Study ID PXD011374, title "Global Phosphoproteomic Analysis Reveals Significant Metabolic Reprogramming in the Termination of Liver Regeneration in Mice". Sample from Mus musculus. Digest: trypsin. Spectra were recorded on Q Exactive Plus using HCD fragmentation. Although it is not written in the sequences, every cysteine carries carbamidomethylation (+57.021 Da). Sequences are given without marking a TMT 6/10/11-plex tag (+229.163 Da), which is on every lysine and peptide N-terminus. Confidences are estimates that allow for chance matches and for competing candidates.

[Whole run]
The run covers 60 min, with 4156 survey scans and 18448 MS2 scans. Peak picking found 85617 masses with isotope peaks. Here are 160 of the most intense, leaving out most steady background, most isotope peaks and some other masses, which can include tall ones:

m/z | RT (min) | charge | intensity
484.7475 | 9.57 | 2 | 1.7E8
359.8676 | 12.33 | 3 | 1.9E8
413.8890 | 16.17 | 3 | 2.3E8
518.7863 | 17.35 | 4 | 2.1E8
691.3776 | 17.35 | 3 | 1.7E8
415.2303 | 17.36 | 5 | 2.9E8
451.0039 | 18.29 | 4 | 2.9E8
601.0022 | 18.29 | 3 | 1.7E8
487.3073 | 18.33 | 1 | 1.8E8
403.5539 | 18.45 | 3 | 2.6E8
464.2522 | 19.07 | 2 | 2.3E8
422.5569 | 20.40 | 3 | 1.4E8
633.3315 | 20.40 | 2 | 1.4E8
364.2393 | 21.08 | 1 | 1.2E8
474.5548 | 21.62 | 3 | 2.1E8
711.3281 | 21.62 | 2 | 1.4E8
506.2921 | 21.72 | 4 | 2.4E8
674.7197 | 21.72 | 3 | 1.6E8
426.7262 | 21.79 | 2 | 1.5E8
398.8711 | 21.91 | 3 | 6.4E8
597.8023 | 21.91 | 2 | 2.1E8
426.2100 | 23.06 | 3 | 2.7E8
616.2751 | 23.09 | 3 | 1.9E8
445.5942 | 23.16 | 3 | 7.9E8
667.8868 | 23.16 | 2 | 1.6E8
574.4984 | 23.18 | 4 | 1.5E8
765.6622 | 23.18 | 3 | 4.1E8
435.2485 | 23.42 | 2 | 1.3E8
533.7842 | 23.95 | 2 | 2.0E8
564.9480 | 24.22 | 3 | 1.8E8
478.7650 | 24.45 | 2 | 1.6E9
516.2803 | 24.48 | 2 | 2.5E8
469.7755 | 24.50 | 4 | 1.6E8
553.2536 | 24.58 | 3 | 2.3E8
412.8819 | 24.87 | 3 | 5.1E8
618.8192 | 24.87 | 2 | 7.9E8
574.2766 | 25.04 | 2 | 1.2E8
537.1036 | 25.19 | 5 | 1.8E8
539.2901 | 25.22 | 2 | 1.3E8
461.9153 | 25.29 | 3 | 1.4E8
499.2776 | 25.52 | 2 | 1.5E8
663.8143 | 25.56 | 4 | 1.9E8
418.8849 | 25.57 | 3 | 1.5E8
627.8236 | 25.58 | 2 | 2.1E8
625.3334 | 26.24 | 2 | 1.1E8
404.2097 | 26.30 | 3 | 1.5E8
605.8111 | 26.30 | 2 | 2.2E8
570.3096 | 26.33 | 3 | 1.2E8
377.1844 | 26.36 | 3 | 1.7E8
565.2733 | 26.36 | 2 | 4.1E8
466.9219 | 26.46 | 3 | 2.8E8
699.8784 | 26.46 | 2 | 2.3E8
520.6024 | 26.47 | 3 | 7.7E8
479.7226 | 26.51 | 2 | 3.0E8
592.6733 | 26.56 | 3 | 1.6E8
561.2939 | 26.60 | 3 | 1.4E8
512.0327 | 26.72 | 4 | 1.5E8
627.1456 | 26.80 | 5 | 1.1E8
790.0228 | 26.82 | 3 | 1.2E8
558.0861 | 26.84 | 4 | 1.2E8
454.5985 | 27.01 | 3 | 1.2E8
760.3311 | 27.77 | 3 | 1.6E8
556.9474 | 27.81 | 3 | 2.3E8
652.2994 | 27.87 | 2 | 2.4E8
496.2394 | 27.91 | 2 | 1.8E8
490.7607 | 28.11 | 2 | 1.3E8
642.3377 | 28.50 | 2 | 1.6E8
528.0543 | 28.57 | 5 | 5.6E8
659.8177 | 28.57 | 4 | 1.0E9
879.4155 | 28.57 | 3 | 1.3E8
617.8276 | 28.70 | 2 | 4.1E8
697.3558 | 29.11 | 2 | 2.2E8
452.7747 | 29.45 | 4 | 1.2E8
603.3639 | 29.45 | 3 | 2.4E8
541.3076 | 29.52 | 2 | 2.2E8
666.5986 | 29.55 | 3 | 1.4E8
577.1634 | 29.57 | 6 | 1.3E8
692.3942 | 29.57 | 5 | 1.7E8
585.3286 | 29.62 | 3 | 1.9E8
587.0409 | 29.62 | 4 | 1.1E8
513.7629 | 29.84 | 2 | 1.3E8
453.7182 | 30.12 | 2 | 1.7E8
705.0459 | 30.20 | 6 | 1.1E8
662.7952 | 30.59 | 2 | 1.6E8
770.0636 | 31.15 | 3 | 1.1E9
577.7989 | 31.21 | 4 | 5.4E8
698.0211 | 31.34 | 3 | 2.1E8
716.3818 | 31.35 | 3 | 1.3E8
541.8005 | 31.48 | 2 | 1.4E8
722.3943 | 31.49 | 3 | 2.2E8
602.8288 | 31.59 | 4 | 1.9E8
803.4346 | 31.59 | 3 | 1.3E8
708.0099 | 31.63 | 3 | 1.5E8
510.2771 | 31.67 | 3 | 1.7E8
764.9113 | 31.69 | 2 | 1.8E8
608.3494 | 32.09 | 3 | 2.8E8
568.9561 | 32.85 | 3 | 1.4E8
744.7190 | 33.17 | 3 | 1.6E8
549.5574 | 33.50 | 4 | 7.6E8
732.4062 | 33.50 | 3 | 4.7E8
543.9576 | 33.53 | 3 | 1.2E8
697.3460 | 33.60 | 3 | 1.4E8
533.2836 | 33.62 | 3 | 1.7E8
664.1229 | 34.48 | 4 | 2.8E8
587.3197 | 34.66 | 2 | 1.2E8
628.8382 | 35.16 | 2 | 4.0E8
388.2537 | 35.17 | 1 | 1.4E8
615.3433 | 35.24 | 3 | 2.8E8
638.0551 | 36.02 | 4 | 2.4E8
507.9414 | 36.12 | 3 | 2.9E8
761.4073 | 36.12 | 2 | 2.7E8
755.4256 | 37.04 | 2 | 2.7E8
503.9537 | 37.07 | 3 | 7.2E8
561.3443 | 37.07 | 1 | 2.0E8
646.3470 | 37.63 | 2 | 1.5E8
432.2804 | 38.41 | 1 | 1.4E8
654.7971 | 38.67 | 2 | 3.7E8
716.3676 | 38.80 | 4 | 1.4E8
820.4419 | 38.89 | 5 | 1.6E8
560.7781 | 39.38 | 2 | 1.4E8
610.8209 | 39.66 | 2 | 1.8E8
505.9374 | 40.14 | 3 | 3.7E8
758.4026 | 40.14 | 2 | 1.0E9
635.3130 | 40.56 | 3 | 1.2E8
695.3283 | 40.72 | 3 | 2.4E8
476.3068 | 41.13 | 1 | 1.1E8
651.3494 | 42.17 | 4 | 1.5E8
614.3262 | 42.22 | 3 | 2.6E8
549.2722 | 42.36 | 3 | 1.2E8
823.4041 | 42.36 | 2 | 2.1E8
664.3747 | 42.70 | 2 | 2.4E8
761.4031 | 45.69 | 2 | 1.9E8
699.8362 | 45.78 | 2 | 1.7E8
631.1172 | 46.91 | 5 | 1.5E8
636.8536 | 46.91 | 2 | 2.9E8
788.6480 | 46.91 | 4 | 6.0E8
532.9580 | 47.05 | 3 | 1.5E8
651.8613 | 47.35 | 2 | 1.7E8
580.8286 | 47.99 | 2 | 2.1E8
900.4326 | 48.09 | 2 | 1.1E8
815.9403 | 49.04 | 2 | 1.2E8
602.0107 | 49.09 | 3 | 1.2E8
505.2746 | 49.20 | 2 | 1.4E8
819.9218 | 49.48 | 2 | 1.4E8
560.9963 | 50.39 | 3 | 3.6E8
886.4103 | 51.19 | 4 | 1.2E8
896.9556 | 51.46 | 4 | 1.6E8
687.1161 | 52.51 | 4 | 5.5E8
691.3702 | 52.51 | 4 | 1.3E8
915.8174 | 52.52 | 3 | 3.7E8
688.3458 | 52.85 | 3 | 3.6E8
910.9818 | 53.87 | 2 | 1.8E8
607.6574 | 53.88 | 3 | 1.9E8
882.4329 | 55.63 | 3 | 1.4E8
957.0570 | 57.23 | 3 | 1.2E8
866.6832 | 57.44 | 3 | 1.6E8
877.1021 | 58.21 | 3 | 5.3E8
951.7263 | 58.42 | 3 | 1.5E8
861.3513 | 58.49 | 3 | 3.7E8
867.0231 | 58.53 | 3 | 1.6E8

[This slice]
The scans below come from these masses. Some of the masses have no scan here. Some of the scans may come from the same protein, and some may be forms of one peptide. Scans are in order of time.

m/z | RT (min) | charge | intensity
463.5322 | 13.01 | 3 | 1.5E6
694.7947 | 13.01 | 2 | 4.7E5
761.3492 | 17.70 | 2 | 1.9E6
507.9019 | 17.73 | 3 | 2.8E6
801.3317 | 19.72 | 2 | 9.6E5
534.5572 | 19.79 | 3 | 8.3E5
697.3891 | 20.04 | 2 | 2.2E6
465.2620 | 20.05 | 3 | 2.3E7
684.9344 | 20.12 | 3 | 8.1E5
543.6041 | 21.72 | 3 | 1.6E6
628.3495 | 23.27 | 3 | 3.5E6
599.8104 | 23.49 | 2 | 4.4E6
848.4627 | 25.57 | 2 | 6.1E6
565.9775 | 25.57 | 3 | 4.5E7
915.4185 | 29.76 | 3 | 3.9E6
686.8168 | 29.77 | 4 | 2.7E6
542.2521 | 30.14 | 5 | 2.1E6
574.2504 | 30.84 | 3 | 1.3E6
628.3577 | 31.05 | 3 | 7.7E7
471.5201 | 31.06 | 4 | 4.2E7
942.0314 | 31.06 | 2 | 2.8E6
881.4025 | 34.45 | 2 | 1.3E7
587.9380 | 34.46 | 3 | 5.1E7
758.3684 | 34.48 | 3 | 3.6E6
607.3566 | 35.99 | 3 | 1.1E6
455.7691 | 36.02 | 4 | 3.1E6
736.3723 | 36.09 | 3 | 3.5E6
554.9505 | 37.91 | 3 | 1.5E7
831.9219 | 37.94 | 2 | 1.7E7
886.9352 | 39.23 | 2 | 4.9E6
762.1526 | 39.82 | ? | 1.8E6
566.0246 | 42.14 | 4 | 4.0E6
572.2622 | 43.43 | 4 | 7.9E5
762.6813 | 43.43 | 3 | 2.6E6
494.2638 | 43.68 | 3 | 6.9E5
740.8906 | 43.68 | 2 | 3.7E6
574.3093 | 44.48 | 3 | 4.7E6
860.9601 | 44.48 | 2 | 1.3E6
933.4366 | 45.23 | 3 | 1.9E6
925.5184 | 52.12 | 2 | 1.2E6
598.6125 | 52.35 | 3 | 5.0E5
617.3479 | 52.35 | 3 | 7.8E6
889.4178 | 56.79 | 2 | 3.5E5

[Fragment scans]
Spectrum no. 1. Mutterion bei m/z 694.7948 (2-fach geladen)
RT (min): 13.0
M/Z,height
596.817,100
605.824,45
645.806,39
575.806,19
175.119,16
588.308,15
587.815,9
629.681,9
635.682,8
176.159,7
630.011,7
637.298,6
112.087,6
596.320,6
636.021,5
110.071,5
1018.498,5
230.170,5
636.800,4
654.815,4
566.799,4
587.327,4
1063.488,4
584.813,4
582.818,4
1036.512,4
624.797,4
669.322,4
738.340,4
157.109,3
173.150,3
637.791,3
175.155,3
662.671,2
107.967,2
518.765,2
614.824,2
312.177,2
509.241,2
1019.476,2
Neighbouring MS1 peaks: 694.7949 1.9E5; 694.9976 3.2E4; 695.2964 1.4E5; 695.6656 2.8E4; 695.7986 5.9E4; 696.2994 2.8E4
Best candidate: S(+79.97)RS(+79.97)HGYHR
How sure: 99%
Source protein: E3 ubiquitin-protein ligase RBBP6 (Rbbp6, P97868)
Ions assigned: immonium H (110.071); immonium R-NH3 (112.087); y1-H2O (157.109); y1 (175.119); cleaved tag (230.170); y2 (312.177); prec-H3PO4²⁺ (645.806); y5 (669.322); y6-H3PO4 (738.340)

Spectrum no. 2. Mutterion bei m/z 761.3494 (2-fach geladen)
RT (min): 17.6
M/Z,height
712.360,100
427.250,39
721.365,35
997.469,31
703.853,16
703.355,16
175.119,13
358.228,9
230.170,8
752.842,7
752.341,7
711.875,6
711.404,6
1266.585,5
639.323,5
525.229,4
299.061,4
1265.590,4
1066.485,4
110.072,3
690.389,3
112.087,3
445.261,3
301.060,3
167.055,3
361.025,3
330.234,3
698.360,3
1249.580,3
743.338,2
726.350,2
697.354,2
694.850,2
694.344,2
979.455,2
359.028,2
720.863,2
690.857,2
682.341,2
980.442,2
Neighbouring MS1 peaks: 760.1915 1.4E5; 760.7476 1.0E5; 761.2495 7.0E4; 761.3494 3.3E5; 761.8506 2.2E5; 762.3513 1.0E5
Best candidate: QS(+79.97)PSSSPTHER
How sure: 99%
Source protein: Choline-phosphate cytidylyltransferase A (Pcyt1a, P49586)
Ions assigned: immonium H (110.072); immonium R-NH3 (112.087); y1 (175.119); cleaved tag (230.170); a1 (330.234); b1 (358.228); b2-H3PO4 (427.250); b2 (525.229); y5 (639.323); b5-H3PO4 (698.360); prec-H3PO4²⁺ (712.360); y6 (726.350); prec-H2O²⁺ (752.341); prec-NH3²⁺ (752.842); y9-H2O (979.455); b7 (980.442); y9 (997.469); y10-H3PO4 (1066.485)

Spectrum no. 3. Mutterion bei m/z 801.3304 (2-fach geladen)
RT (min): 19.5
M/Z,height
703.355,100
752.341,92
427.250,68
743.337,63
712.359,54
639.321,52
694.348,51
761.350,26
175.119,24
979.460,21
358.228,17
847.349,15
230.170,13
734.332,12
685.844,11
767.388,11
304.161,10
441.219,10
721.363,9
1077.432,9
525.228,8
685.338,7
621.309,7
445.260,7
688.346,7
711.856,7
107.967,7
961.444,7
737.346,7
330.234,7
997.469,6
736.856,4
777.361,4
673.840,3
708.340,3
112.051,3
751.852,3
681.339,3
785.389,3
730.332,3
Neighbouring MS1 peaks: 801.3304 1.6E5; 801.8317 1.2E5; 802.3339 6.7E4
Against scan 2, the neutral mass is about 79.96 Da heavier. Shared peaks include that scan's b1, b2, y1 and y5. Moved by the same mass: that scan's y9 to 1077.432.
Best candidate: QS(+79.97)PSSS(+79.97)PTHER
How sure: 90%
Source protein: Choline-phosphate cytidylyltransferase A (Pcyt1a, P49586)
Ions assigned: y1 (175.119); cleaved tag (230.170); y2 (304.161); a1 (330.234); b1 (358.228); b2-H3PO4 (427.250); y3 (441.219); b2 (525.228); y5-H2O (621.309); y5 (639.321); y6-H3PO4 (708.340); prec-H3PO4²⁺ (752.341); y9-H3PO4 (979.460); y9 (1077.432)

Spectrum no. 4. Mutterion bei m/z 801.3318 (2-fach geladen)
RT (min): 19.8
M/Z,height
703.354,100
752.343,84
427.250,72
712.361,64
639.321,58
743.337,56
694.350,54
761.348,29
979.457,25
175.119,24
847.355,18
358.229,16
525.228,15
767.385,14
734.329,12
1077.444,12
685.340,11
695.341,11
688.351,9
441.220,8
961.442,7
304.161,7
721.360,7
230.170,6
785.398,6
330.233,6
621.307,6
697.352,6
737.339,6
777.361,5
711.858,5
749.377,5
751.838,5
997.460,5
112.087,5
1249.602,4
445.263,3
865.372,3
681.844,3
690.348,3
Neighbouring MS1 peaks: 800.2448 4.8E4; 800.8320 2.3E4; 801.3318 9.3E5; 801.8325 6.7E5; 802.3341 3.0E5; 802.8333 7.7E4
The same precursor as scan 3 and at about the same time. Shared peaks include that scan's b1, b2, y1, y2, y3, y5 and y9.
Best candidate: QS(+79.97)PSSS(+79.97)PTHER
How sure: 80%
Runners-up: QS(+79.97)PSS(+79.97)SPTHER, probability 10%; QS(+79.97)PS(+79.97)SSPTHER, probability 5%
Source protein: Choline-phosphate cytidylyltransferase A (Pcyt1a, P49586)
Ions assigned (top candidate): immonium R-NH3 (112.087); y1 (175.119); cleaved tag (230.170); y2 (304.161); a1 (330.233); b1 (358.229); b2-H3PO4 (427.250); y3 (441.220); b2 (525.228); y5-H2O (621.307); y5 (639.321); prec-H3PO4²⁺ (752.343); b6-H3PO4 (865.372); y9-H3PO4 (979.457); y9 (1077.444)

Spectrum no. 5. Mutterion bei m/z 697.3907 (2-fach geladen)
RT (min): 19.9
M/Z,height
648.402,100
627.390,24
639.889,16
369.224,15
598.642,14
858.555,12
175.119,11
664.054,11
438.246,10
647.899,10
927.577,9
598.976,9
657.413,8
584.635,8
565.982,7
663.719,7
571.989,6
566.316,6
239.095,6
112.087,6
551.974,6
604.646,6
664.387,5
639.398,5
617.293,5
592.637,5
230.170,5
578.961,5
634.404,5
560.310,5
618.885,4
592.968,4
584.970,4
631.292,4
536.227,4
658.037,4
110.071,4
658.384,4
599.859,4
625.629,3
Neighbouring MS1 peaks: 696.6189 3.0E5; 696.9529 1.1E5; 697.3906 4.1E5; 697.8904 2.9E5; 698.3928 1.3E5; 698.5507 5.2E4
Best candidate: RKDS(+79.97)PPR
How sure: 95%
Source protein: E3 ubiquitin-protein ligase RBBP6 (Rbbp6, P97868)
Ions assigned: immonium R-NH3 (112.087); y1 (175.119); cleaved tag (230.170); y3 (369.224); y4-H3PO4 (438.246); y4 (536.227); prec-H3PO4²⁺ (648.402); b3 (858.555); b4-H3PO4 (927.577)

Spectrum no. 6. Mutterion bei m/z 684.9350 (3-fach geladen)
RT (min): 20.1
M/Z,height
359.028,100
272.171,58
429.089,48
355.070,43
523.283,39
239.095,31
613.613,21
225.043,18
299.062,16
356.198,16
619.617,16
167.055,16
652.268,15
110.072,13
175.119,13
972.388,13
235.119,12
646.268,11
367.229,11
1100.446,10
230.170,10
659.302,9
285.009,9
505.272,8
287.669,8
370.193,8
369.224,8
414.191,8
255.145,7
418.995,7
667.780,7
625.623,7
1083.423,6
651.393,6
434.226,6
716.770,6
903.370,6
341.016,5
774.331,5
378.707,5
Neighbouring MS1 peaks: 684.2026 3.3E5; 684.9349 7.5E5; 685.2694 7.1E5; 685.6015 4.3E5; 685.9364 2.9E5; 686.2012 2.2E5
Best candidate: HSS(+79.97)PHQS(+79.97)EDEEEPR
How sure: 85%
Runners-up: HS(+79.97)SPHQS(+79.97)EDEEEPR, probability 15%
Source protein: Glycogen [starch] synthase, muscle (Gys1, Q9Z1E4)
Ions assigned (top candidate): immonium H (110.072); y1 (175.119); cleaved tag (230.170); y2-NH3 (255.145); y2 (272.171); b1 (367.229); b3-H3PO4 (523.283); prec-H3PO4³⁺ (652.268); y5 (659.302); y11-H3PO4²⁺ (667.780); y11²⁺ (716.770); y6 (774.331); y7 (903.370); y8-H3PO4 (972.388); y9-H3PO4 (1100.446)

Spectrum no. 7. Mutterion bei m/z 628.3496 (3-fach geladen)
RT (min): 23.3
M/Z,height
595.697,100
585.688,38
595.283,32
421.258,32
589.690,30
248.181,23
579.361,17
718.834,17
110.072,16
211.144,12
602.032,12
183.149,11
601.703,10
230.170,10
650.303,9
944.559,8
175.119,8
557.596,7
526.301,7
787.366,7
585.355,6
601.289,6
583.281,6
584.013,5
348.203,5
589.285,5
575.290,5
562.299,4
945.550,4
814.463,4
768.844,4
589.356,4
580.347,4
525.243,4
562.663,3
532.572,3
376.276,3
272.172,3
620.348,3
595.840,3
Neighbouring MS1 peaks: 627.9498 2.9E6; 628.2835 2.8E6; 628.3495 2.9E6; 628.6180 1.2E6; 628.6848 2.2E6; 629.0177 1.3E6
Best candidate: KSNSS(+79.97)PPRDK
How sure: 40%
Runners-up: KSNS(+79.97)SPPRDK, probability 10%; KS(+79.97)NSSPPRDK, probability 10%
Source protein: E3 ubiquitin-protein ligase RBBP6 (Rbbp6, P97868), if the peptide is right
Ions assigned (top candidate): cleaved tag (230.170); y1 (376.276); y5²⁺ (421.258); prec-H3PO4³⁺ (595.697); b5-H3PO4 (944.559)

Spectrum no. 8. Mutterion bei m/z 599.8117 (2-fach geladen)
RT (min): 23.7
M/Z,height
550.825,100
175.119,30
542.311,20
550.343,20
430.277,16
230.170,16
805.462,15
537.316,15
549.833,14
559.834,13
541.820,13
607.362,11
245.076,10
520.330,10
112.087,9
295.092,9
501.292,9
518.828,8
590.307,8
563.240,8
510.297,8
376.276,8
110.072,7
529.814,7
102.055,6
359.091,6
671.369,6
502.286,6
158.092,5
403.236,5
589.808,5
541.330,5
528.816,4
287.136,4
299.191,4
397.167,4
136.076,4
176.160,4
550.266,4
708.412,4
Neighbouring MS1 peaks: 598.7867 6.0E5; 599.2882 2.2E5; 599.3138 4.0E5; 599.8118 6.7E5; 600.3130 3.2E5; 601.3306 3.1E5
Best candidate: T(+79.97)RSDVGVR
How sure: 45%
Runners-up: TRS(+79.97)DVGVR, probability 40%
Source protein: Ras association domain-containing protein 2 (Rassf2, Q8BMS9)
Ions assigned (top candidate): immonium R-NH3 (112.087); y1-NH3 (158.092); y1 (175.119); cleaved tag (230.170); y4 (430.277); b2-NH3 (550.266); prec-H3PO4²⁺ (550.825); b4-H3PO4 (671.369)

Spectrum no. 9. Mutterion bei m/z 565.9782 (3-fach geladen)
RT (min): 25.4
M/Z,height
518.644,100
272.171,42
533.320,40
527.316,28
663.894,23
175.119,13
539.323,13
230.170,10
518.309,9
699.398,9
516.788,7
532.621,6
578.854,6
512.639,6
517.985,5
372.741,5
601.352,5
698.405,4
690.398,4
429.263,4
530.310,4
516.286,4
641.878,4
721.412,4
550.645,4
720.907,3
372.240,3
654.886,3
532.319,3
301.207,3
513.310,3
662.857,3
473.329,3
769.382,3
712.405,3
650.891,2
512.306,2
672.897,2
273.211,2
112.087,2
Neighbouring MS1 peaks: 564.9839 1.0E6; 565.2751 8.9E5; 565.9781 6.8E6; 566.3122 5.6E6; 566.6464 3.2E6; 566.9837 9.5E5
Best candidate: AQTAPTKTS(+79.97)PR
How sure: 98%
Source protein: E3 ubiquitin-protein ligase TRIP12 (Trip12, G5E870)
Ions assigned: immonium R-NH3 (112.087); y1 (175.119); cleaved tag (230.170); y2 (272.171); a1 (273.211); b1 (301.207); b2 (429.263); b3-H2O (512.306); b3 (530.310); prec-H3PO4³⁺ (533.320); b7²⁺ (578.854); b4 (601.352); b9-H3PO4²⁺ (663.894); b5 (698.405)

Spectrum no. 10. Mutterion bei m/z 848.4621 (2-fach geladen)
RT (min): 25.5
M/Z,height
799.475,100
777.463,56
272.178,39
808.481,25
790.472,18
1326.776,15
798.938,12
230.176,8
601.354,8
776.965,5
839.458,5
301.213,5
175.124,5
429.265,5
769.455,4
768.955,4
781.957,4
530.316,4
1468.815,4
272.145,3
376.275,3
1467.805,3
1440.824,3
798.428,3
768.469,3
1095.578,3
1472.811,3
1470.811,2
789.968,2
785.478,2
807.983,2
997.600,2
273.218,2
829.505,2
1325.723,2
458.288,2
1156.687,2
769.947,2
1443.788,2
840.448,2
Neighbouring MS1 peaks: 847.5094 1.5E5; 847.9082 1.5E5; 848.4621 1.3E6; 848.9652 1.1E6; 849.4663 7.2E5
Same neutral mass as scan 9, at another charge and at about the same time. Shared peaks include that scan's b2, b3 and b4.
Best candidate: AQTAPTKTS(+79.97)PR
How sure: 95%
Source protein: E3 ubiquitin-protein ligase TRIP12 (Trip12, G5E870)
Ions assigned: a1 (273.218); b2 (429.265); b3 (530.316); b4 (601.354); prec-H3PO4²⁺ (799.475); prec-H2O²⁺ (839.458); y7-H3PO4 (997.600); y7 (1095.578); b9-H3PO4 (1326.776)

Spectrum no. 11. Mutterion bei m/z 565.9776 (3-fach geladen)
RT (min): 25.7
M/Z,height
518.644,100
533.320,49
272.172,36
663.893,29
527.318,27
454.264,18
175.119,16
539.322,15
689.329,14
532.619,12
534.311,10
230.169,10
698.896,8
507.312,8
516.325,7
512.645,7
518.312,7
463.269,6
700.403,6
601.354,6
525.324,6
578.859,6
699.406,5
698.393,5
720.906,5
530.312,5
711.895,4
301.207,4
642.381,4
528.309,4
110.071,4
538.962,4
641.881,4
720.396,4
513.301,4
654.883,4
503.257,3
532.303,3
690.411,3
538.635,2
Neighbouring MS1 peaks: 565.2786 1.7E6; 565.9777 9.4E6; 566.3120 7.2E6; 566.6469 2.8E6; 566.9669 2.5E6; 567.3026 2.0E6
Same precursor as scan 9 and at about the same time. The peaks in common include that scan's b1, b3, b4, b7²⁺, y1 and y2.
Best candidate: AQTAPTKTS(+79.97)PR
How sure: 98%
Source protein: E3 ubiquitin-protein ligase TRIP12 (Trip12, G5E870)
Ions assigned: y1 (175.119); cleaved tag (230.169); y2 (272.172); b1 (301.207); b3 (530.312); prec-H3PO4³⁺ (533.320); b7²⁺ (578.859); b4 (601.354); b9-H3PO4²⁺ (663.893)

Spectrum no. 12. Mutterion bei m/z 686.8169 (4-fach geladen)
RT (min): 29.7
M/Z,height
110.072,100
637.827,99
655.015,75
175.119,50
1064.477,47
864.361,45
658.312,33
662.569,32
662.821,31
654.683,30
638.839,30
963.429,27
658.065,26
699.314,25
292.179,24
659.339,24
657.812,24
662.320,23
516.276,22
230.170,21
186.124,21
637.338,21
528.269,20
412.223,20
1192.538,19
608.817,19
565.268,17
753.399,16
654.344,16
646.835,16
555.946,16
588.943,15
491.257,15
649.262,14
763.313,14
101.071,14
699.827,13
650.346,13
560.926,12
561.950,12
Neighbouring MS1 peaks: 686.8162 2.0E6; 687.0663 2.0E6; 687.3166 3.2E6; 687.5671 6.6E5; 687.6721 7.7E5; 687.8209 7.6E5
Best candidate: RQS(+79.97)GLYDGQTHQTVTNCAQDR
How sure: 99%
Source protein: Formin-binding protein 1 (Fnbp1, Q80TY0)
Ions assigned: immonium Q (101.071); immonium H (110.072); y1 (175.119); cleaved tag (230.170); b3-H3PO4²⁺ (292.179); b7-H3PO4²⁺ (516.276); b12³⁺ (560.926); b7²⁺ (565.268); b9-H3PO4²⁺ (608.817); y5 (649.262); b9²⁺ (657.812); b9²⁺ 13C (658.312); b10-H3PO4²⁺ (659.339); prec-H3PO4⁴⁺ (662.320); prec-H3PO4⁴⁺ 13C (662.569); prec-H3PO4⁴⁺ 13C2 (662.821); b10-H2O²⁺ (699.314); y6 (763.313); y7 (864.361); y8 (963.429); y9 (1064.477); y10 (1192.538)

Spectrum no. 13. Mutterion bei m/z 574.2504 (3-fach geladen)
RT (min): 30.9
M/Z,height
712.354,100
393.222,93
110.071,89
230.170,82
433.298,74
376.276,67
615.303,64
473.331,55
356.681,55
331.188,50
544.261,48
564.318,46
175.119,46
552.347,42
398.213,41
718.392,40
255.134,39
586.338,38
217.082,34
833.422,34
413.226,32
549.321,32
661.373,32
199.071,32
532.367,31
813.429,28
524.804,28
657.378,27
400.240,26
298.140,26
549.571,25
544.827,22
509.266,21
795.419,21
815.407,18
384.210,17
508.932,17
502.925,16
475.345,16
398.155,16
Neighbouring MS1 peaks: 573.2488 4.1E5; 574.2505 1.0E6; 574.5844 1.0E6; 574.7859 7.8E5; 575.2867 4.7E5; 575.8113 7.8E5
Best candidate: TVSS(+79.97)ASS(+79.97)PAMTHR
How sure: 30%
Runners-up: TVS(+79.97)SASS(+79.97)PAMTHR, probability 20%; TVSSAS(+79.97)S(+79.97)PAMTHR, probability 10%; T(+79.97)VSSASS(+79.97)PAMTHR, probability 10%
Source protein: Anion exchange protein (Slc4a4, A7E1Z5), if the peptide is right
Ions assigned (top candidate): immonium H (110.071); y1 (175.119); cleaved tag (230.170); y6²⁺ (356.681); y3 (413.226); y4 (544.261); b4-H3PO4 (586.338); y5 (615.303); b5-H3PO4 (657.378); y6 (712.354)

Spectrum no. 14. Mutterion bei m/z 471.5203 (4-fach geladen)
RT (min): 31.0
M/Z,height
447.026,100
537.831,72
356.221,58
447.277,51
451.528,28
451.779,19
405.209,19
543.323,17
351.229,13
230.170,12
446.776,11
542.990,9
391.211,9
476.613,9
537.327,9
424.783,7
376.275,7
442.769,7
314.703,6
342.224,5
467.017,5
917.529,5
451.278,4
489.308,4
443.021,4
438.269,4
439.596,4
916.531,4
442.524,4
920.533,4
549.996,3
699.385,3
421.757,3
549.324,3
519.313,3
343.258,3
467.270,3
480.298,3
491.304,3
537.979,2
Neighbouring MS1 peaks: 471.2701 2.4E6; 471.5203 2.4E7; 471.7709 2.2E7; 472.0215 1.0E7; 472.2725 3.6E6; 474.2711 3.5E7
Best candidate: LERT(+79.97)PEKDK
How sure: 99%
Source protein: E3 ubiquitin-protein ligase RBBP6 (Rbbp6, P97868)
Ions assigned: cleaved tag (230.170); b3²⁺ (314.703); b1 (343.258); b4-H3PO4²⁺ (356.221); y1 (376.275); b4²⁺ (405.209); y3²⁺ (424.783); prec-H3PO4⁴⁺ (447.026); prec-H3PO4⁴⁺ 13C (447.277); prec-H2O⁴⁺ (467.017); prec-H2O⁴⁺ 13C (467.270); y4-H2O²⁺ (480.298); y4²⁺ (489.308); y2 (491.304); y5²⁺ (537.831); internal PEKD (699.385)

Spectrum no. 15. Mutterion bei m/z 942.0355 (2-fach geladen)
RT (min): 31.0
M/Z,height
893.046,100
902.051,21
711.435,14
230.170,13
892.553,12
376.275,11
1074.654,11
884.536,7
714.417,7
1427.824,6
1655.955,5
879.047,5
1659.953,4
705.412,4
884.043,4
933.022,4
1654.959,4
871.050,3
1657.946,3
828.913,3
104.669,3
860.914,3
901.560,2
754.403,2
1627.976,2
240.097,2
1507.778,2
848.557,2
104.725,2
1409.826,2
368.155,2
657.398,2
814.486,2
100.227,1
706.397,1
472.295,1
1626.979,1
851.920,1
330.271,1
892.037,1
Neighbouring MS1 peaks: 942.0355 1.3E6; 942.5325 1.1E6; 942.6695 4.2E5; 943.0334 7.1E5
Best candidate: LERT(+79.97)PEKDK
How sure: 98%
Source protein: E3 ubiquitin-protein ligase RBBP6 (Rbbp6, P97868)
Ions assigned: cleaved tag (230.170); y1 (376.275); b2 (472.295); y7-H3PO4²⁺ (657.398); b8-H3PO4²⁺ (705.412); y7²⁺ (706.397); b4-H3PO4 (711.435); b8²⁺ (754.403); y3 (848.557); prec-H3PO4²⁺ (893.046); prec-H2O²⁺ (933.022); y5 (1074.654); b8-H3PO4 (1409.826); b8 (1507.778)

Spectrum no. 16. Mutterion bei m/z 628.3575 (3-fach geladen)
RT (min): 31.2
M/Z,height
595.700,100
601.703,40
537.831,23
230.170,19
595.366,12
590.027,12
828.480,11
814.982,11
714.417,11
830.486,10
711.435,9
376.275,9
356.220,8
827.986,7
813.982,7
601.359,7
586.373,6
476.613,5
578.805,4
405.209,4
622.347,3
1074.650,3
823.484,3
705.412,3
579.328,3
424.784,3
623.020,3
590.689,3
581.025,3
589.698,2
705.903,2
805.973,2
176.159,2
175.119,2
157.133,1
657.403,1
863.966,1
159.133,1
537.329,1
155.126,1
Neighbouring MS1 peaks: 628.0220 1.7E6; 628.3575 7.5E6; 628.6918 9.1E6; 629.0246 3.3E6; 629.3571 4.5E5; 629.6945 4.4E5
The same neutral mass as scan 14, in a different charge state and at about the same time. The peaks in common include that scan's b4²⁺, y1, y3²⁺ and y5²⁺.
Best candidate: LERT(+79.97)PEKDK
How sure: 98%
Source protein: E3 ubiquitin-protein ligase RBBP6 (Rbbp6, P97868)
Ions assigned: cleaved tag (230.170); b4-H3PO4²⁺ (356.220); y1 (376.275); b4²⁺ (405.209); y3²⁺ (424.784); y5²⁺ (537.831); prec-H3PO4³⁺ (595.700); y7-H3PO4²⁺ (657.403); b8-H3PO4²⁺ (705.412); b4-H3PO4 (711.435); y5 (1074.650)

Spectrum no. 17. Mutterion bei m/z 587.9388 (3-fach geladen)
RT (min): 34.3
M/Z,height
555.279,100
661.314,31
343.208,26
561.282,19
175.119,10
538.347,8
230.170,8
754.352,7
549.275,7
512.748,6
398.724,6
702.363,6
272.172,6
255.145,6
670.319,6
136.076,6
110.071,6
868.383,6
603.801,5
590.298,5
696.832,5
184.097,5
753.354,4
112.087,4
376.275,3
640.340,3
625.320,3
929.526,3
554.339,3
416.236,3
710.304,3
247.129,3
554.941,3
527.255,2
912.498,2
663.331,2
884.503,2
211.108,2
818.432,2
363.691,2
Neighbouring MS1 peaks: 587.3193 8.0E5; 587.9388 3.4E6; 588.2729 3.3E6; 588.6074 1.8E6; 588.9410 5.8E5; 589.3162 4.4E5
Best candidate: GESSYDRLS(+79.97)DAPR
How sure: 99%
Source protein: Melanoma inhibitory activity protein 2 (Mia2, Q91ZV0)
Ions assigned: immonium R-NH3 (112.087); immonium Y (136.076); y1 (175.119); cleaved tag (230.170); y2-NH3 (255.145); y2 (272.172); y3 (343.208); y7-H3PO4²⁺ (398.724); b2 (416.236); b7²⁺ (512.748); y5-H3PO4 (527.255); prec-H3PO4³⁺ (555.279); b4 (590.298); b9-H3PO4²⁺ (603.801); y6-H3PO4 (640.340); b10-H3PO4²⁺ (661.314); b11-H3PO4²⁺ (696.832); b10²⁺ (710.304); b5 (753.354); b6 (868.383)

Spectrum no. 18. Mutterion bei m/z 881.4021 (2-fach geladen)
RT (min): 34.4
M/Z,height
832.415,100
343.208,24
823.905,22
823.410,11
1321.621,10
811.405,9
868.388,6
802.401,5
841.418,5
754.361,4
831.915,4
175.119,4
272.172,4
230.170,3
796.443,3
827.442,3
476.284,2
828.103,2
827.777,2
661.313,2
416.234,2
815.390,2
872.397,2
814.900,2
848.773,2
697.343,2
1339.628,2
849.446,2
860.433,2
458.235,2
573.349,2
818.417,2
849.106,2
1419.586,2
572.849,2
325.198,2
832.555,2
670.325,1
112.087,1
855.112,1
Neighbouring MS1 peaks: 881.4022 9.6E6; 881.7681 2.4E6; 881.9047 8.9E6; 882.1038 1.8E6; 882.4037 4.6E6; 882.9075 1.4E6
The same neutral mass as scan 17, at another charge and at about the same time. Shared peaks include that scan's b2, b6, y1, y2 and y3.
Best candidate: GESSYDRLS(+79.97)DAPR
How sure: 98%
Source protein: Melanoma inhibitory activity protein 2 (Mia2, Q91ZV0)
Ions assigned: immonium R-NH3 (112.087); y1 (175.119); cleaved tag (230.170); y2 (272.172); y3-H2O (325.198); y3 (343.208); b2 (416.234); y4 (458.235); b10-H3PO4²⁺ (661.313); y7-H3PO4 (796.443); prec-H3PO4²⁺ (832.415); b6 (868.388); prec-H2O²⁺ (872.397); b10-H3PO4 (1321.621); b10 (1419.586)

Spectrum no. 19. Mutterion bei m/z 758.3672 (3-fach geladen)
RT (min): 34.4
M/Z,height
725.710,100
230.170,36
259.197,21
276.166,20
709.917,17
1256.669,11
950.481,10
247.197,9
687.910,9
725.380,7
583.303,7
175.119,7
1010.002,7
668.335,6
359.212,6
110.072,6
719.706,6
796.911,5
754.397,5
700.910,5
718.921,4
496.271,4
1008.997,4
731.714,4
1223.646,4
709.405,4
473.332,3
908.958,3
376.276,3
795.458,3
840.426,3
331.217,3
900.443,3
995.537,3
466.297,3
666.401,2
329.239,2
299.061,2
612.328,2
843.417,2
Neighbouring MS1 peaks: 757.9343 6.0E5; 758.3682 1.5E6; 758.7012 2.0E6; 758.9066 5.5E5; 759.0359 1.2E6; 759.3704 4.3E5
Best candidate: EHSPYGPSPLGRPPS(+79.97)ETR
How sure: 85%
Runners-up: EHSPYGPS(+79.97)PLGRPPSETR, probability 5%
Source protein: Melanoma inhibitory activity protein 2 (Mia2, Q91ZV0)
Ions assigned (top candidate): immonium H (110.072); y1 (175.119); cleaved tag (230.170); y2 (276.166); a1 (331.217); b1 (359.212); b2 (496.271); b3 (583.303); y6-H3PO4 (668.335); prec-H3PO4³⁺ (725.710); b12²⁺ (754.397); y15-H3PO4²⁺ (796.911); y16-H3PO4²⁺ (840.426); b5 (843.417); b6 (900.443); y17-H3PO4²⁺ (908.958); b16-H3PO4²⁺ (950.481)

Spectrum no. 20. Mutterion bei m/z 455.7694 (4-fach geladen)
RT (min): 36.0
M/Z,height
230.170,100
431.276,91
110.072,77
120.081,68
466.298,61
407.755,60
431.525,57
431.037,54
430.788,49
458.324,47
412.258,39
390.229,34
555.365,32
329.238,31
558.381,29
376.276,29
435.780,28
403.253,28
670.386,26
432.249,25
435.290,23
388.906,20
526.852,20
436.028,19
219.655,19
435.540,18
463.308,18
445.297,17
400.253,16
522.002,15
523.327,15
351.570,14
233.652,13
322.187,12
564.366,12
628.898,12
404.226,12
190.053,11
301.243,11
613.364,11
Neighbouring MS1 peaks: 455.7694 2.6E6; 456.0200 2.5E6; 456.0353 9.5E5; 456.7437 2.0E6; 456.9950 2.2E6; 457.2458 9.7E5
Best candidate: VHFGHKLS(+79.97)K
How sure: 99%
Source protein: Kynurenine 3-monooxygenase (Kmo, Q91WN4)
Ions assigned: immonium H (110.072); immonium F (120.081); cleaved tag (230.170); b2²⁺ (233.652); a1 (301.243); b1 (329.238); y1 (376.276); b6³⁺ (388.906); b5²⁺ (404.226); prec-H3PO4⁴⁺ (431.276); prec-H3PO4⁴⁺ 13C (431.525); y2-H3PO4 (445.297); y4-H3PO4²⁺ (458.324); b2 (466.298); y5-H3PO4²⁺ (526.852); y6-H3PO4²⁺ (555.365); y3-H3PO4 (558.381); b3 (613.364); y7-H3PO4²⁺ (628.898); b4 (670.386)

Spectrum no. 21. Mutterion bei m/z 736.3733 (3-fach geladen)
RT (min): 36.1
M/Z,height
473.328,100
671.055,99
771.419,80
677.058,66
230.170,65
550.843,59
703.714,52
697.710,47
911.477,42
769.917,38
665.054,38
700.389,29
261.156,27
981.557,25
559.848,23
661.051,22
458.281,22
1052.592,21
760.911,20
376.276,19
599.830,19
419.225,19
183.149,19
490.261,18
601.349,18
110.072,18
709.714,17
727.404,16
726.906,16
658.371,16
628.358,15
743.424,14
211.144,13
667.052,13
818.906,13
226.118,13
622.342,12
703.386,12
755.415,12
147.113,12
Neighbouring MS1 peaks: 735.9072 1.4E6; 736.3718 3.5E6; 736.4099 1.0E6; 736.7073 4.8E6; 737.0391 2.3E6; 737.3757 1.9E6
Best candidate: TQAAGPSS(+79.97)PPRPPT(+79.97)PK
How sure: 80%
Runners-up: TQAAGPS(+79.97)SPPRPPT(+79.97)PK, probability 10%
Source protein: DNA repair protein XRCC1 (Xrcc1, Q60596)
Ions assigned (top candidate): internal AGP (226.118); cleaved tag (230.170); y1 (376.276); y2 (473.328); y8-H3PO4²⁺ (550.843); y8²⁺ (599.830); b4 (601.349); b5 (658.371); prec-H3PO4³⁺ (703.714); b14-H3PO4²⁺ (818.906); b8-H3PO4 (911.477)

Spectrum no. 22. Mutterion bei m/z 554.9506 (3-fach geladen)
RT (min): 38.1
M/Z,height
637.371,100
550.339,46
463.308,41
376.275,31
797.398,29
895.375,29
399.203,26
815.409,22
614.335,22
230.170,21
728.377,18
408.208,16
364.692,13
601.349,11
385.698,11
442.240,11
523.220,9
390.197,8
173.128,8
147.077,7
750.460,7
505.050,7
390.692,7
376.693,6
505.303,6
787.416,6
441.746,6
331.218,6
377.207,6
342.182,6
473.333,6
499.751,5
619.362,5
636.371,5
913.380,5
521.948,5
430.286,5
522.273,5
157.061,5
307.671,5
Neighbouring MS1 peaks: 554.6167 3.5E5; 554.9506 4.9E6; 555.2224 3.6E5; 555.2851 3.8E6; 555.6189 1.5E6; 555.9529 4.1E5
Best candidate: TVS(+79.97)DNSLSSSK
How sure: 99%
Source protein: Formin-binding protein 1 (Fnbp1, Q80TY0)
Ions assigned: cleaved tag (230.170); b1 (331.218); y1 (376.275); b2 (430.286); y2 (463.308); y3 (550.339); b4-H3PO4 (614.335); y4-H2O (619.362); y4 (637.371); b5-H3PO4 (728.377); y5 (750.460); b6-H3PO4 (815.409); b6-H2O (895.375); b6 (913.380)

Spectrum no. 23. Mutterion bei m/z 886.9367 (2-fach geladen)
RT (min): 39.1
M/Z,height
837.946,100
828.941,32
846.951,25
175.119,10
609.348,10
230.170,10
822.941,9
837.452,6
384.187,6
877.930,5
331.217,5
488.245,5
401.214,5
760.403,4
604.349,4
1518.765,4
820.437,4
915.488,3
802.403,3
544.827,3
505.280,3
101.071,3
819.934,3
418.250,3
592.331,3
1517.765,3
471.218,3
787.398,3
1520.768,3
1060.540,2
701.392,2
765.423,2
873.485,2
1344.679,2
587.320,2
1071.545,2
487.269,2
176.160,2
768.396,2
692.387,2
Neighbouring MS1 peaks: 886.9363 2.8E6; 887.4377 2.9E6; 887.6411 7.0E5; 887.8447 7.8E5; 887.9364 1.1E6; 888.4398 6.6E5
Best candidate: TSSVSS(+79.97)ISQVSPER
How sure: 50%
Runners-up: TSSVS(+79.97)SISQVSPER, probability 45%
Source protein: Phosphatidylinositol 4-kinase alpha (Pi4ka, E9Q3L2)
Ions assigned (top candidate): immonium Q (101.071); y1 (175.119); cleaved tag (230.170); b1 (331.217); y3-NH3 (384.187); y3 (401.214); b2 (418.250); y4-NH3 (471.218); b3-H2O (487.269); y4 (488.245); b3 (505.280); y5 (587.320); b4 (604.349); b6-H3PO4 (760.403); y7 (802.403); prec-H3PO4²⁺ (837.946); b7-H3PO4 (873.485); prec-H2O²⁺ (877.930); y8 (915.488); y10-H3PO4 (1071.545); y13-H3PO4 (1344.679)

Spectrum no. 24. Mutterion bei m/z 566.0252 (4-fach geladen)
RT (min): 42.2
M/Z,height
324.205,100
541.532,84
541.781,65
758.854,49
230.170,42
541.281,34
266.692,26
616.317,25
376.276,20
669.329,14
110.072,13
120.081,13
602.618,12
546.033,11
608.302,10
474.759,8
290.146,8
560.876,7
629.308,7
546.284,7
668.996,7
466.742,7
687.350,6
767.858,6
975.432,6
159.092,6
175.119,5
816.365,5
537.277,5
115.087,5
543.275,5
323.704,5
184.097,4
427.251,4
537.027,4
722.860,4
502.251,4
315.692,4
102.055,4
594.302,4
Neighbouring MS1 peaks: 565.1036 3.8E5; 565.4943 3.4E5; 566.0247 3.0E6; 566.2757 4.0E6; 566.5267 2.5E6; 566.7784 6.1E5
Best candidate: AGS(+79.97)DSFRPGEWDDRK
How sure: 75%
Runners-up: AGSDS(+79.97)FRPGEWDDRK, probability 25%
Source protein: Protein lifeguard 3 (Tmbim1, Q8BJZ3)
Ions assigned (top candidate): immonium E (102.055); immonium F (120.081); immonium W (159.092); cleaved tag (230.170); y2²⁺ (266.692); y3-NH3²⁺ (315.692); y3²⁺ (324.205); y1 (376.276); b3-H3PO4 (427.251); b7-H3PO4²⁺ (466.742); y5²⁺ (474.759); y11³⁺ (541.281); prec-H3PO4⁴⁺ (541.532); prec-H3PO4⁴⁺ 13C (541.781); b10-H3PO4²⁺ (608.302); y8²⁺ (616.317); b5-H3PO4 (629.308); b12-H3PO4²⁺ (758.854); b13-H3PO4²⁺ (816.365)

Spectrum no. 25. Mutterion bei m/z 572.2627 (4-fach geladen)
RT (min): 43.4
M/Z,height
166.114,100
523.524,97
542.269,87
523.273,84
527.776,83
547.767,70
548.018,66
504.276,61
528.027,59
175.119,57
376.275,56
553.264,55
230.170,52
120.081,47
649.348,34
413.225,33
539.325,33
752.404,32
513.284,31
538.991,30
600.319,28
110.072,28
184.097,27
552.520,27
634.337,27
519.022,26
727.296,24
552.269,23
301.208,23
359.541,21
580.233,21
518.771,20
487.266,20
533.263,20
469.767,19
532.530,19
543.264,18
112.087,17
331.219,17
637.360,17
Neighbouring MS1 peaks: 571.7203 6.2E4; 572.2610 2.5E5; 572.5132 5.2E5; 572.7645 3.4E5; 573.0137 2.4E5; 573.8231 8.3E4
Best candidate: APSDRS(+79.97)LS(+79.97)PPWEQDRR
How sure: 85%
Source protein: Melanoma inhibitory activity protein 2 (Mia2, Q91ZV0)
Ions assigned: immonium R-NH3 (112.087); y2²⁺ (166.114); y1 (175.119); cleaved tag (230.170); b1 (301.208); y2 (331.219); b6-H3PO4²⁺ (413.225); b7-H3PO4²⁺ (469.767); y8-H2O²⁺ (533.263); y8²⁺ (542.269); prec-H3PO4⁴⁺ (547.767); prec-H3PO4⁴⁺ 13C (548.018); b8-H3PO4²⁺ (553.264); b4 (600.319)

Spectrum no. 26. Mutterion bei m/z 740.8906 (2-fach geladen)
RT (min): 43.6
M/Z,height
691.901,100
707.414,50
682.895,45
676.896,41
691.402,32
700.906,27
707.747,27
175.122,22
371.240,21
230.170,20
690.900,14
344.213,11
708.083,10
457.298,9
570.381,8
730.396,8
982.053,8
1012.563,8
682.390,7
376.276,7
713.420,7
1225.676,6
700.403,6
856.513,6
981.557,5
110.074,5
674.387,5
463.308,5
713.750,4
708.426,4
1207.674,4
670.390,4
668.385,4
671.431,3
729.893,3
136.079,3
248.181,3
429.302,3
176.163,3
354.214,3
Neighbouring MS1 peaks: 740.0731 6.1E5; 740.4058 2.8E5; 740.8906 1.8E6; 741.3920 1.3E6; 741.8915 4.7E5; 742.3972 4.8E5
Best candidate: NLLTANSS(+79.97)PVR
How sure: 90%
Runners-up: NLLTANS(+79.97)SPVR, probability 10%
Source protein: U3 small nucleolar RNA-associated protein 14 homolog B (Utp14b, Q6EJB6)
Ions assigned (top candidate): y1 (175.122); cleaved tag (230.170); b1 (344.213); y3-NH3 (354.214); y3 (371.240); a2 (429.302); b2 (457.298); b3 (570.381); b4 (671.431); prec-H3PO4²⁺ (691.901); b6 (856.513); b8-H3PO4 (1012.563)

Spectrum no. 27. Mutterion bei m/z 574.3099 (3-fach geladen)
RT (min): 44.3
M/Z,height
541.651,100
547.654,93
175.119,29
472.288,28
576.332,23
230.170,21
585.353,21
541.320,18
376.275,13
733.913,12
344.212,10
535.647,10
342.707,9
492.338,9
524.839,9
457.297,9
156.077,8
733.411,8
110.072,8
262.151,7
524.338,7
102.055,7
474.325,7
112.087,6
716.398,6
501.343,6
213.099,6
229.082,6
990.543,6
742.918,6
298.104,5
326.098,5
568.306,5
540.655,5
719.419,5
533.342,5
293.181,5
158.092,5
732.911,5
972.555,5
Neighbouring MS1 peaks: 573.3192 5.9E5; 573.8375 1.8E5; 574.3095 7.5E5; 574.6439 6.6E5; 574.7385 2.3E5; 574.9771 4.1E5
Best candidate: NLQPLMRS(+79.97)PISR
How sure: 99%
Source protein: E3 ubiquitin-protein ligase RBBP6 (Rbbp6, P97868)
Ions assigned: immonium R-NH3 (112.087); y1-NH3 (158.092); y1 (175.119); cleaved tag (230.170); y2 (262.151); b1 (344.212); b2 (457.297); y4 (472.288); prec-H3PO4³⁺ (541.651); prec-H2O³⁺ (568.306); b8-H3PO4²⁺ (576.332); b3 (585.353)

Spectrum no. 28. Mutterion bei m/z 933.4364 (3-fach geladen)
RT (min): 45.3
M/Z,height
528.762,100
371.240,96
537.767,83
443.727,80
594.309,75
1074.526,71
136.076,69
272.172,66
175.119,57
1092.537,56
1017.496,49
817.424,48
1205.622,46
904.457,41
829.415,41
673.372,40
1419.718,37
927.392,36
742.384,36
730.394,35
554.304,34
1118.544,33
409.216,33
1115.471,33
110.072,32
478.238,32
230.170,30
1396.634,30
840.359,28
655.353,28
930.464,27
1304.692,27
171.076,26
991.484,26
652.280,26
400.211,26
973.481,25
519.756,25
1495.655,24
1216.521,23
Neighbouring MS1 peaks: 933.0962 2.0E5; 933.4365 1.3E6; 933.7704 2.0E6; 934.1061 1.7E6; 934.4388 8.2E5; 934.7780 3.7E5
Best candidate: VAGSEGSSSTLVDYTSTSSTGGS(+79.97)PVR
How sure: 99%
Source protein: E3 ubiquitin-protein ligase RBBP6 (Rbbp6, P97868)
Ions assigned: immonium Y (136.076); y1 (175.119); cleaved tag (230.170); y3 (371.240); y6-H3PO4 (554.304); y6 (652.280); b5 (673.372); b6 (730.394); y8-H3PO4 (742.384); b7 (817.424); y9-H3PO4 (829.415); y8 (840.359); b8 (904.457); y9 (927.392); y10-H3PO4 (930.464); b9-H2O (973.481); b9 (991.484); y11-H3PO4 (1017.496); b10-H2O (1074.526); b10 (1092.537); y11 (1115.471); y12-H3PO4 (1118.544); b11 (1205.622); y12 (1216.521); b12 (1304.692); y14-H3PO4 (1396.634); b13 (1419.718)

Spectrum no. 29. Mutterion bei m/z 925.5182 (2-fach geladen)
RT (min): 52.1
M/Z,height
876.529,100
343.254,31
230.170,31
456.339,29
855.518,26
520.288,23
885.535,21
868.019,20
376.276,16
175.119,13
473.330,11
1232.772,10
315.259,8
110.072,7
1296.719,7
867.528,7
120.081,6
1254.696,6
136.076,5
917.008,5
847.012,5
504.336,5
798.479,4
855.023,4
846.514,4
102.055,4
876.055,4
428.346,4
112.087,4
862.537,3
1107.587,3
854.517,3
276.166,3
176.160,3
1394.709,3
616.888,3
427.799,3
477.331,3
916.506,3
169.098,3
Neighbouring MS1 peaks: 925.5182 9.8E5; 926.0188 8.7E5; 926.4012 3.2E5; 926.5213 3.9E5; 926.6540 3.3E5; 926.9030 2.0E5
Best candidate: LLPLNIRNS(+79.97)PFTR
How sure: 90%
Source protein: E3 ubiquitin-protein ligase RBBP6 (Rbbp6, P97868)
Ions assigned: immonium R-NH3 (112.087); immonium F (120.081); y1 (175.119); cleaved tag (230.170); y2 (276.166); a1 (315.259); b1 (343.254); a2 (428.346); b2 (456.339); y4 (520.288); b9-H3PO4²⁺ (616.888); prec-H3PO4²⁺ (876.529); prec-H2O²⁺ (916.506); prec-NH3²⁺ (917.008); b9-H3PO4 (1232.772); y11-H3PO4 (1296.719)

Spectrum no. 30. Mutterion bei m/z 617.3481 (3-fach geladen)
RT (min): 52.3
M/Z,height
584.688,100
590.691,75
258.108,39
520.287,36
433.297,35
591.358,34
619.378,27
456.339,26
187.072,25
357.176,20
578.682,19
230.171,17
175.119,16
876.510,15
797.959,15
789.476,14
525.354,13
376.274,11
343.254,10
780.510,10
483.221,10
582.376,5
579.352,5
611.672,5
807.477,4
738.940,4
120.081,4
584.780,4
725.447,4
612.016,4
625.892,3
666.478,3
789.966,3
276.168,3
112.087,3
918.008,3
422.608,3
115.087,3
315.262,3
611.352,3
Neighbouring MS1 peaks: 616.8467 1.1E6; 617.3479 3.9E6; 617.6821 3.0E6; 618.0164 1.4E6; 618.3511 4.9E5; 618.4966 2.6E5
The same neutral mass as scan 29, at another charge and at about the same time. Shared peaks include that scan's b1, b2, y1, y2 and y4.
Best candidate: LLPLNIRNS(+79.97)PFTR
How sure: 99%
Source protein: E3 ubiquitin-protein ligase RBBP6 (Rbbp6, P97868)
Ions assigned: immonium R-NH3 (112.087); immonium F (120.081); y1 (175.119); cleaved tag (230.171); y2 (276.168); a1 (315.262); b1 (343.254); b2 (456.339); y4 (520.287); b7²⁺ (525.354); b8²⁺ (582.376); prec-H3PO4³⁺ (584.688); prec-NH3³⁺ (611.672); b4 (666.478); b11-H3PO4²⁺ (738.940); b5 (780.510); b12-H3PO4²⁺ (789.476)

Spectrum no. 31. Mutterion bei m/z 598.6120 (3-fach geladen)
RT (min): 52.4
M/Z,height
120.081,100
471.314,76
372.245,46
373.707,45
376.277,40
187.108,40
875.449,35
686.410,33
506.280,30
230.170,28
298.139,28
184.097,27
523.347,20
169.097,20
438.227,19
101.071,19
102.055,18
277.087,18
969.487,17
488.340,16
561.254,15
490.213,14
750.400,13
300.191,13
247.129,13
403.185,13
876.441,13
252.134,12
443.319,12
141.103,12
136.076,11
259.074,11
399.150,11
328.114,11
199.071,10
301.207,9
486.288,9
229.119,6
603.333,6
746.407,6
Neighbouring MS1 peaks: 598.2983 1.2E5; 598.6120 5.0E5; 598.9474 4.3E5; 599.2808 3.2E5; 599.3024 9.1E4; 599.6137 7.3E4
Best candidate: AAVQM(+15.99)EFLASSES(+79.97)V
How sure: 85%
Runners-up: AAVQM(+15.99)EFLASS(+79.97)ESV, probability 10%
Source protein: Solute carrier family 2, facilitated glucose transporter member 2 (Slc2a2, P14246)
Ions assigned (top candidate): immonium Q (101.071); immonium E (102.055); immonium F (120.081); y2-H3PO4 (187.108); cleaved tag (230.170); internal M(+15.99)E-H2O (259.074); internal M(+15.99)E (277.087); b1 (301.207); b2 (372.245); y4-H3PO4 (403.185); a3 (443.319); b3 (471.314); y5-H3PO4 (490.213); y6-H3PO4 (561.254); b5 (746.407); b6 (875.449)

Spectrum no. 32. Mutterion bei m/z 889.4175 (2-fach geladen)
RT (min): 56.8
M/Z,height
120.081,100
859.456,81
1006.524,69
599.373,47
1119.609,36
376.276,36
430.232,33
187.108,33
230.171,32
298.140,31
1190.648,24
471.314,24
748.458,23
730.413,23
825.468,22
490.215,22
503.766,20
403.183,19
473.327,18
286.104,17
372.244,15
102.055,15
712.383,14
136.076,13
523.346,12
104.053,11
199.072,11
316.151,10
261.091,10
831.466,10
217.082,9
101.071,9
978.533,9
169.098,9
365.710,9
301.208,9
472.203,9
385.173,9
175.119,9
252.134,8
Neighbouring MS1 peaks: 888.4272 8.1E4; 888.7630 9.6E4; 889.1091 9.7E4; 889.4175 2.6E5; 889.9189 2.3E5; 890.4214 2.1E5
Compared with scan 31, this peptide measures about 15.99 Da lighter. The peaks in common include that scan's b1, b2 and b3. Shifted by that mass: that scan's b5 to 730.413, b6 to 859.456.
Best candidate: AAVQMEFLASSES(+79.97)V
How sure: 65%
Runners-up: AAVQMEFLASS(+79.97)ESV, probability 30%; AAVQMEFLAS(+79.97)SESV, probability 5%
Source protein: Solute carrier family 2, facilitated glucose transporter member 2 (Slc2a2, P14246)
Ions assigned (top candidate): immonium Q (101.071); immonium E (102.055); immonium M (104.053); immonium F (120.081); y2-H3PO4 (187.108); internal SE-H2O (199.072); internal SE (217.082); cleaved tag (230.171); internal ME (261.091); b1 (301.208); y3-H3PO4 (316.151); b2 (372.244); y4-H3PO4 (403.183); b3 (471.314); y5-H3PO4 (490.215); b4 (599.373); b5 (730.413); a6 (831.466); b6 (859.456); a7 (978.533); b7 (1006.524); b8 (1119.609); b9 (1190.648)

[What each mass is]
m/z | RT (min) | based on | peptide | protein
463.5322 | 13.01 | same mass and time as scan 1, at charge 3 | S(+79.97)RS(+79.97)HGYHR | Rbbp6
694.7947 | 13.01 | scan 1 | S(+79.97)RS(+79.97)HGYHR | Rbbp6
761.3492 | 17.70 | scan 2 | QS(+79.97)PSSSPTHER | Pcyt1a
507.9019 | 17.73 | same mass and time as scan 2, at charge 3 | QS(+79.97)PSSSPTHER | Pcyt1a
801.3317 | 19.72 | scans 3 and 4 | QS(+79.97)PSSS(+79.97)PTHER | Pcyt1a
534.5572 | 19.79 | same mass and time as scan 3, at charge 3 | QS(+79.97)PSSS(+79.97)PTHER | Pcyt1a
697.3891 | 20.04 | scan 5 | RKDS(+79.97)PPR | Rbbp6
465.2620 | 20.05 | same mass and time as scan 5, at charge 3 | RKDS(+79.97)PPR | Rbbp6
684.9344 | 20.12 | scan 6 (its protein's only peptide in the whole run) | HSS(+79.97)PHQS(+79.97)EDEEEPR (site uncertain) | Gys1 (rests on one peptide)
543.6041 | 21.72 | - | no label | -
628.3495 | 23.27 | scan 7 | KSNSS(+79.97)PPRDK (only a guess) | Rbbp6, if the peptide is right
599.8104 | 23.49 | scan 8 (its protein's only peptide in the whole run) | T(+79.97)RSDVGVR (site uncertain) | Rassf2 (rests on one peptide)
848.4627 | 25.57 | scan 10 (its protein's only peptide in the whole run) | AQTAPTKTS(+79.97)PR | Trip12 (rests on one peptide)
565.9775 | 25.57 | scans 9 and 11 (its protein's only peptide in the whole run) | AQTAPTKTS(+79.97)PR | Trip12 (rests on one peptide)
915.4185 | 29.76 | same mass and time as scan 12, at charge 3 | RQS(+79.97)GLYDGQTHQTVTNCAQDR | Fnbp1
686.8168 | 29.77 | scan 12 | RQS(+79.97)GLYDGQTHQTVTNCAQDR | Fnbp1
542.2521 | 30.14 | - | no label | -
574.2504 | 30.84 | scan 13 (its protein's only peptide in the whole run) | TVSS(+79.97)ASS(+79.97)PAMTHR (only a guess) | Slc4a4, if the peptide is right (rests on one peptide)
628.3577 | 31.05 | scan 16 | LERT(+79.97)PEKDK | Rbbp6
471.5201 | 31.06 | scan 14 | LERT(+79.97)PEKDK | Rbbp6
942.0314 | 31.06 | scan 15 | LERT(+79.97)PEKDK | Rbbp6
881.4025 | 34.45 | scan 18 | GESSYDRLS(+79.97)DAPR | Mia2
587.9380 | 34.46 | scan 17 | GESSYDRLS(+79.97)DAPR | Mia2
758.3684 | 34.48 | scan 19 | EHSPYGPSPLGRPPS(+79.97)ETR (site uncertain) | Mia2
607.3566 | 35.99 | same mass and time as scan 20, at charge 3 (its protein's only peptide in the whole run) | VHFGHKLS(+79.97)K | Kmo (rests on one peptide)
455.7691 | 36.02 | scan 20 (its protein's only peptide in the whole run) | VHFGHKLS(+79.97)K | Kmo (rests on one peptide)
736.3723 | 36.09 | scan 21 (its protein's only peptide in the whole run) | TQAAGPSS(+79.97)PPRPPT(+79.97)PK (site uncertain) | Xrcc1 (rests on one peptide)
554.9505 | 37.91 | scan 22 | TVS(+79.97)DNSLSSSK | Fnbp1
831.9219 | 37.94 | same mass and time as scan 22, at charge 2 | TVS(+79.97)DNSLSSSK | Fnbp1
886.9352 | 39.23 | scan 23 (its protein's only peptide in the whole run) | TSSVSS(+79.97)ISQVSPER (site uncertain) | Pi4ka (rests on one peptide)
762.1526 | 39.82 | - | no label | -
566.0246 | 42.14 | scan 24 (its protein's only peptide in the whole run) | AGS(+79.97)DSFRPGEWDDRK (site uncertain) | Tmbim1 (rests on one peptide)
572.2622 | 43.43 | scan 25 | APSDRS(+79.97)LS(+79.97)PPWEQDRR | Mia2
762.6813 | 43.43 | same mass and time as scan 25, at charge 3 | APSDRS(+79.97)LS(+79.97)PPWEQDRR | Mia2
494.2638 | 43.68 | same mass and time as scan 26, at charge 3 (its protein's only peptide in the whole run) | NLLTANSS(+79.97)PVR (site uncertain) | Utp14b (rests on one peptide)
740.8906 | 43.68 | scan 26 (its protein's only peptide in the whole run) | NLLTANSS(+79.97)PVR (site uncertain) | Utp14b (rests on one peptide)
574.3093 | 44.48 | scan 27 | NLQPLMRS(+79.97)PISR | Rbbp6
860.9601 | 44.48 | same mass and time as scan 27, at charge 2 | NLQPLMRS(+79.97)PISR | Rbbp6
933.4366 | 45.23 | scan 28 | VAGSEGSSSTLVDYTSTSSTGGS(+79.97)PVR | Rbbp6
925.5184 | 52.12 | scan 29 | LLPLNIRNS(+79.97)PFTR | Rbbp6
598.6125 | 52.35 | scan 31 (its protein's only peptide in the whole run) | AAVQM(+15.99)EFLASSES(+79.97)V (site uncertain) | Slc2a2 (rests on one peptide)
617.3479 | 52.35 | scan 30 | LLPLNIRNS(+79.97)PFTR | Rbbp6
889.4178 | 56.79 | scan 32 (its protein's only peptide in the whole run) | AAVQMEFLASSES(+79.97)V (site uncertain) | Slc2a2 (rests on one peptide)

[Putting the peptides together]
- Scans 1, 5, 14, 15, 16, 27, 28, 29 and 30: 6 peptides of E3 ubiquitin-protein ligase RBBP6 (Rbbp6, P97868). These scans cover residues 354-365, 749-756, 866-878, 1191-1199, 1256-1281 and 1498-1504 of its 1790 residues. Scan 7 may belong here too.
- Scans 12 and 22: 2 peptides of Formin-binding protein 1 (Fnbp1, Q80TY0). These scans cover residues 294-304 and 494-514 of its 616 residues.
- Scans 17, 18, 19 and 25: 3 peptides of Melanoma inhibitory activity protein 2 (Mia2, Q91ZV0). These scans cover residues 1110-1127 and 1170-1198 of its 1396 residues.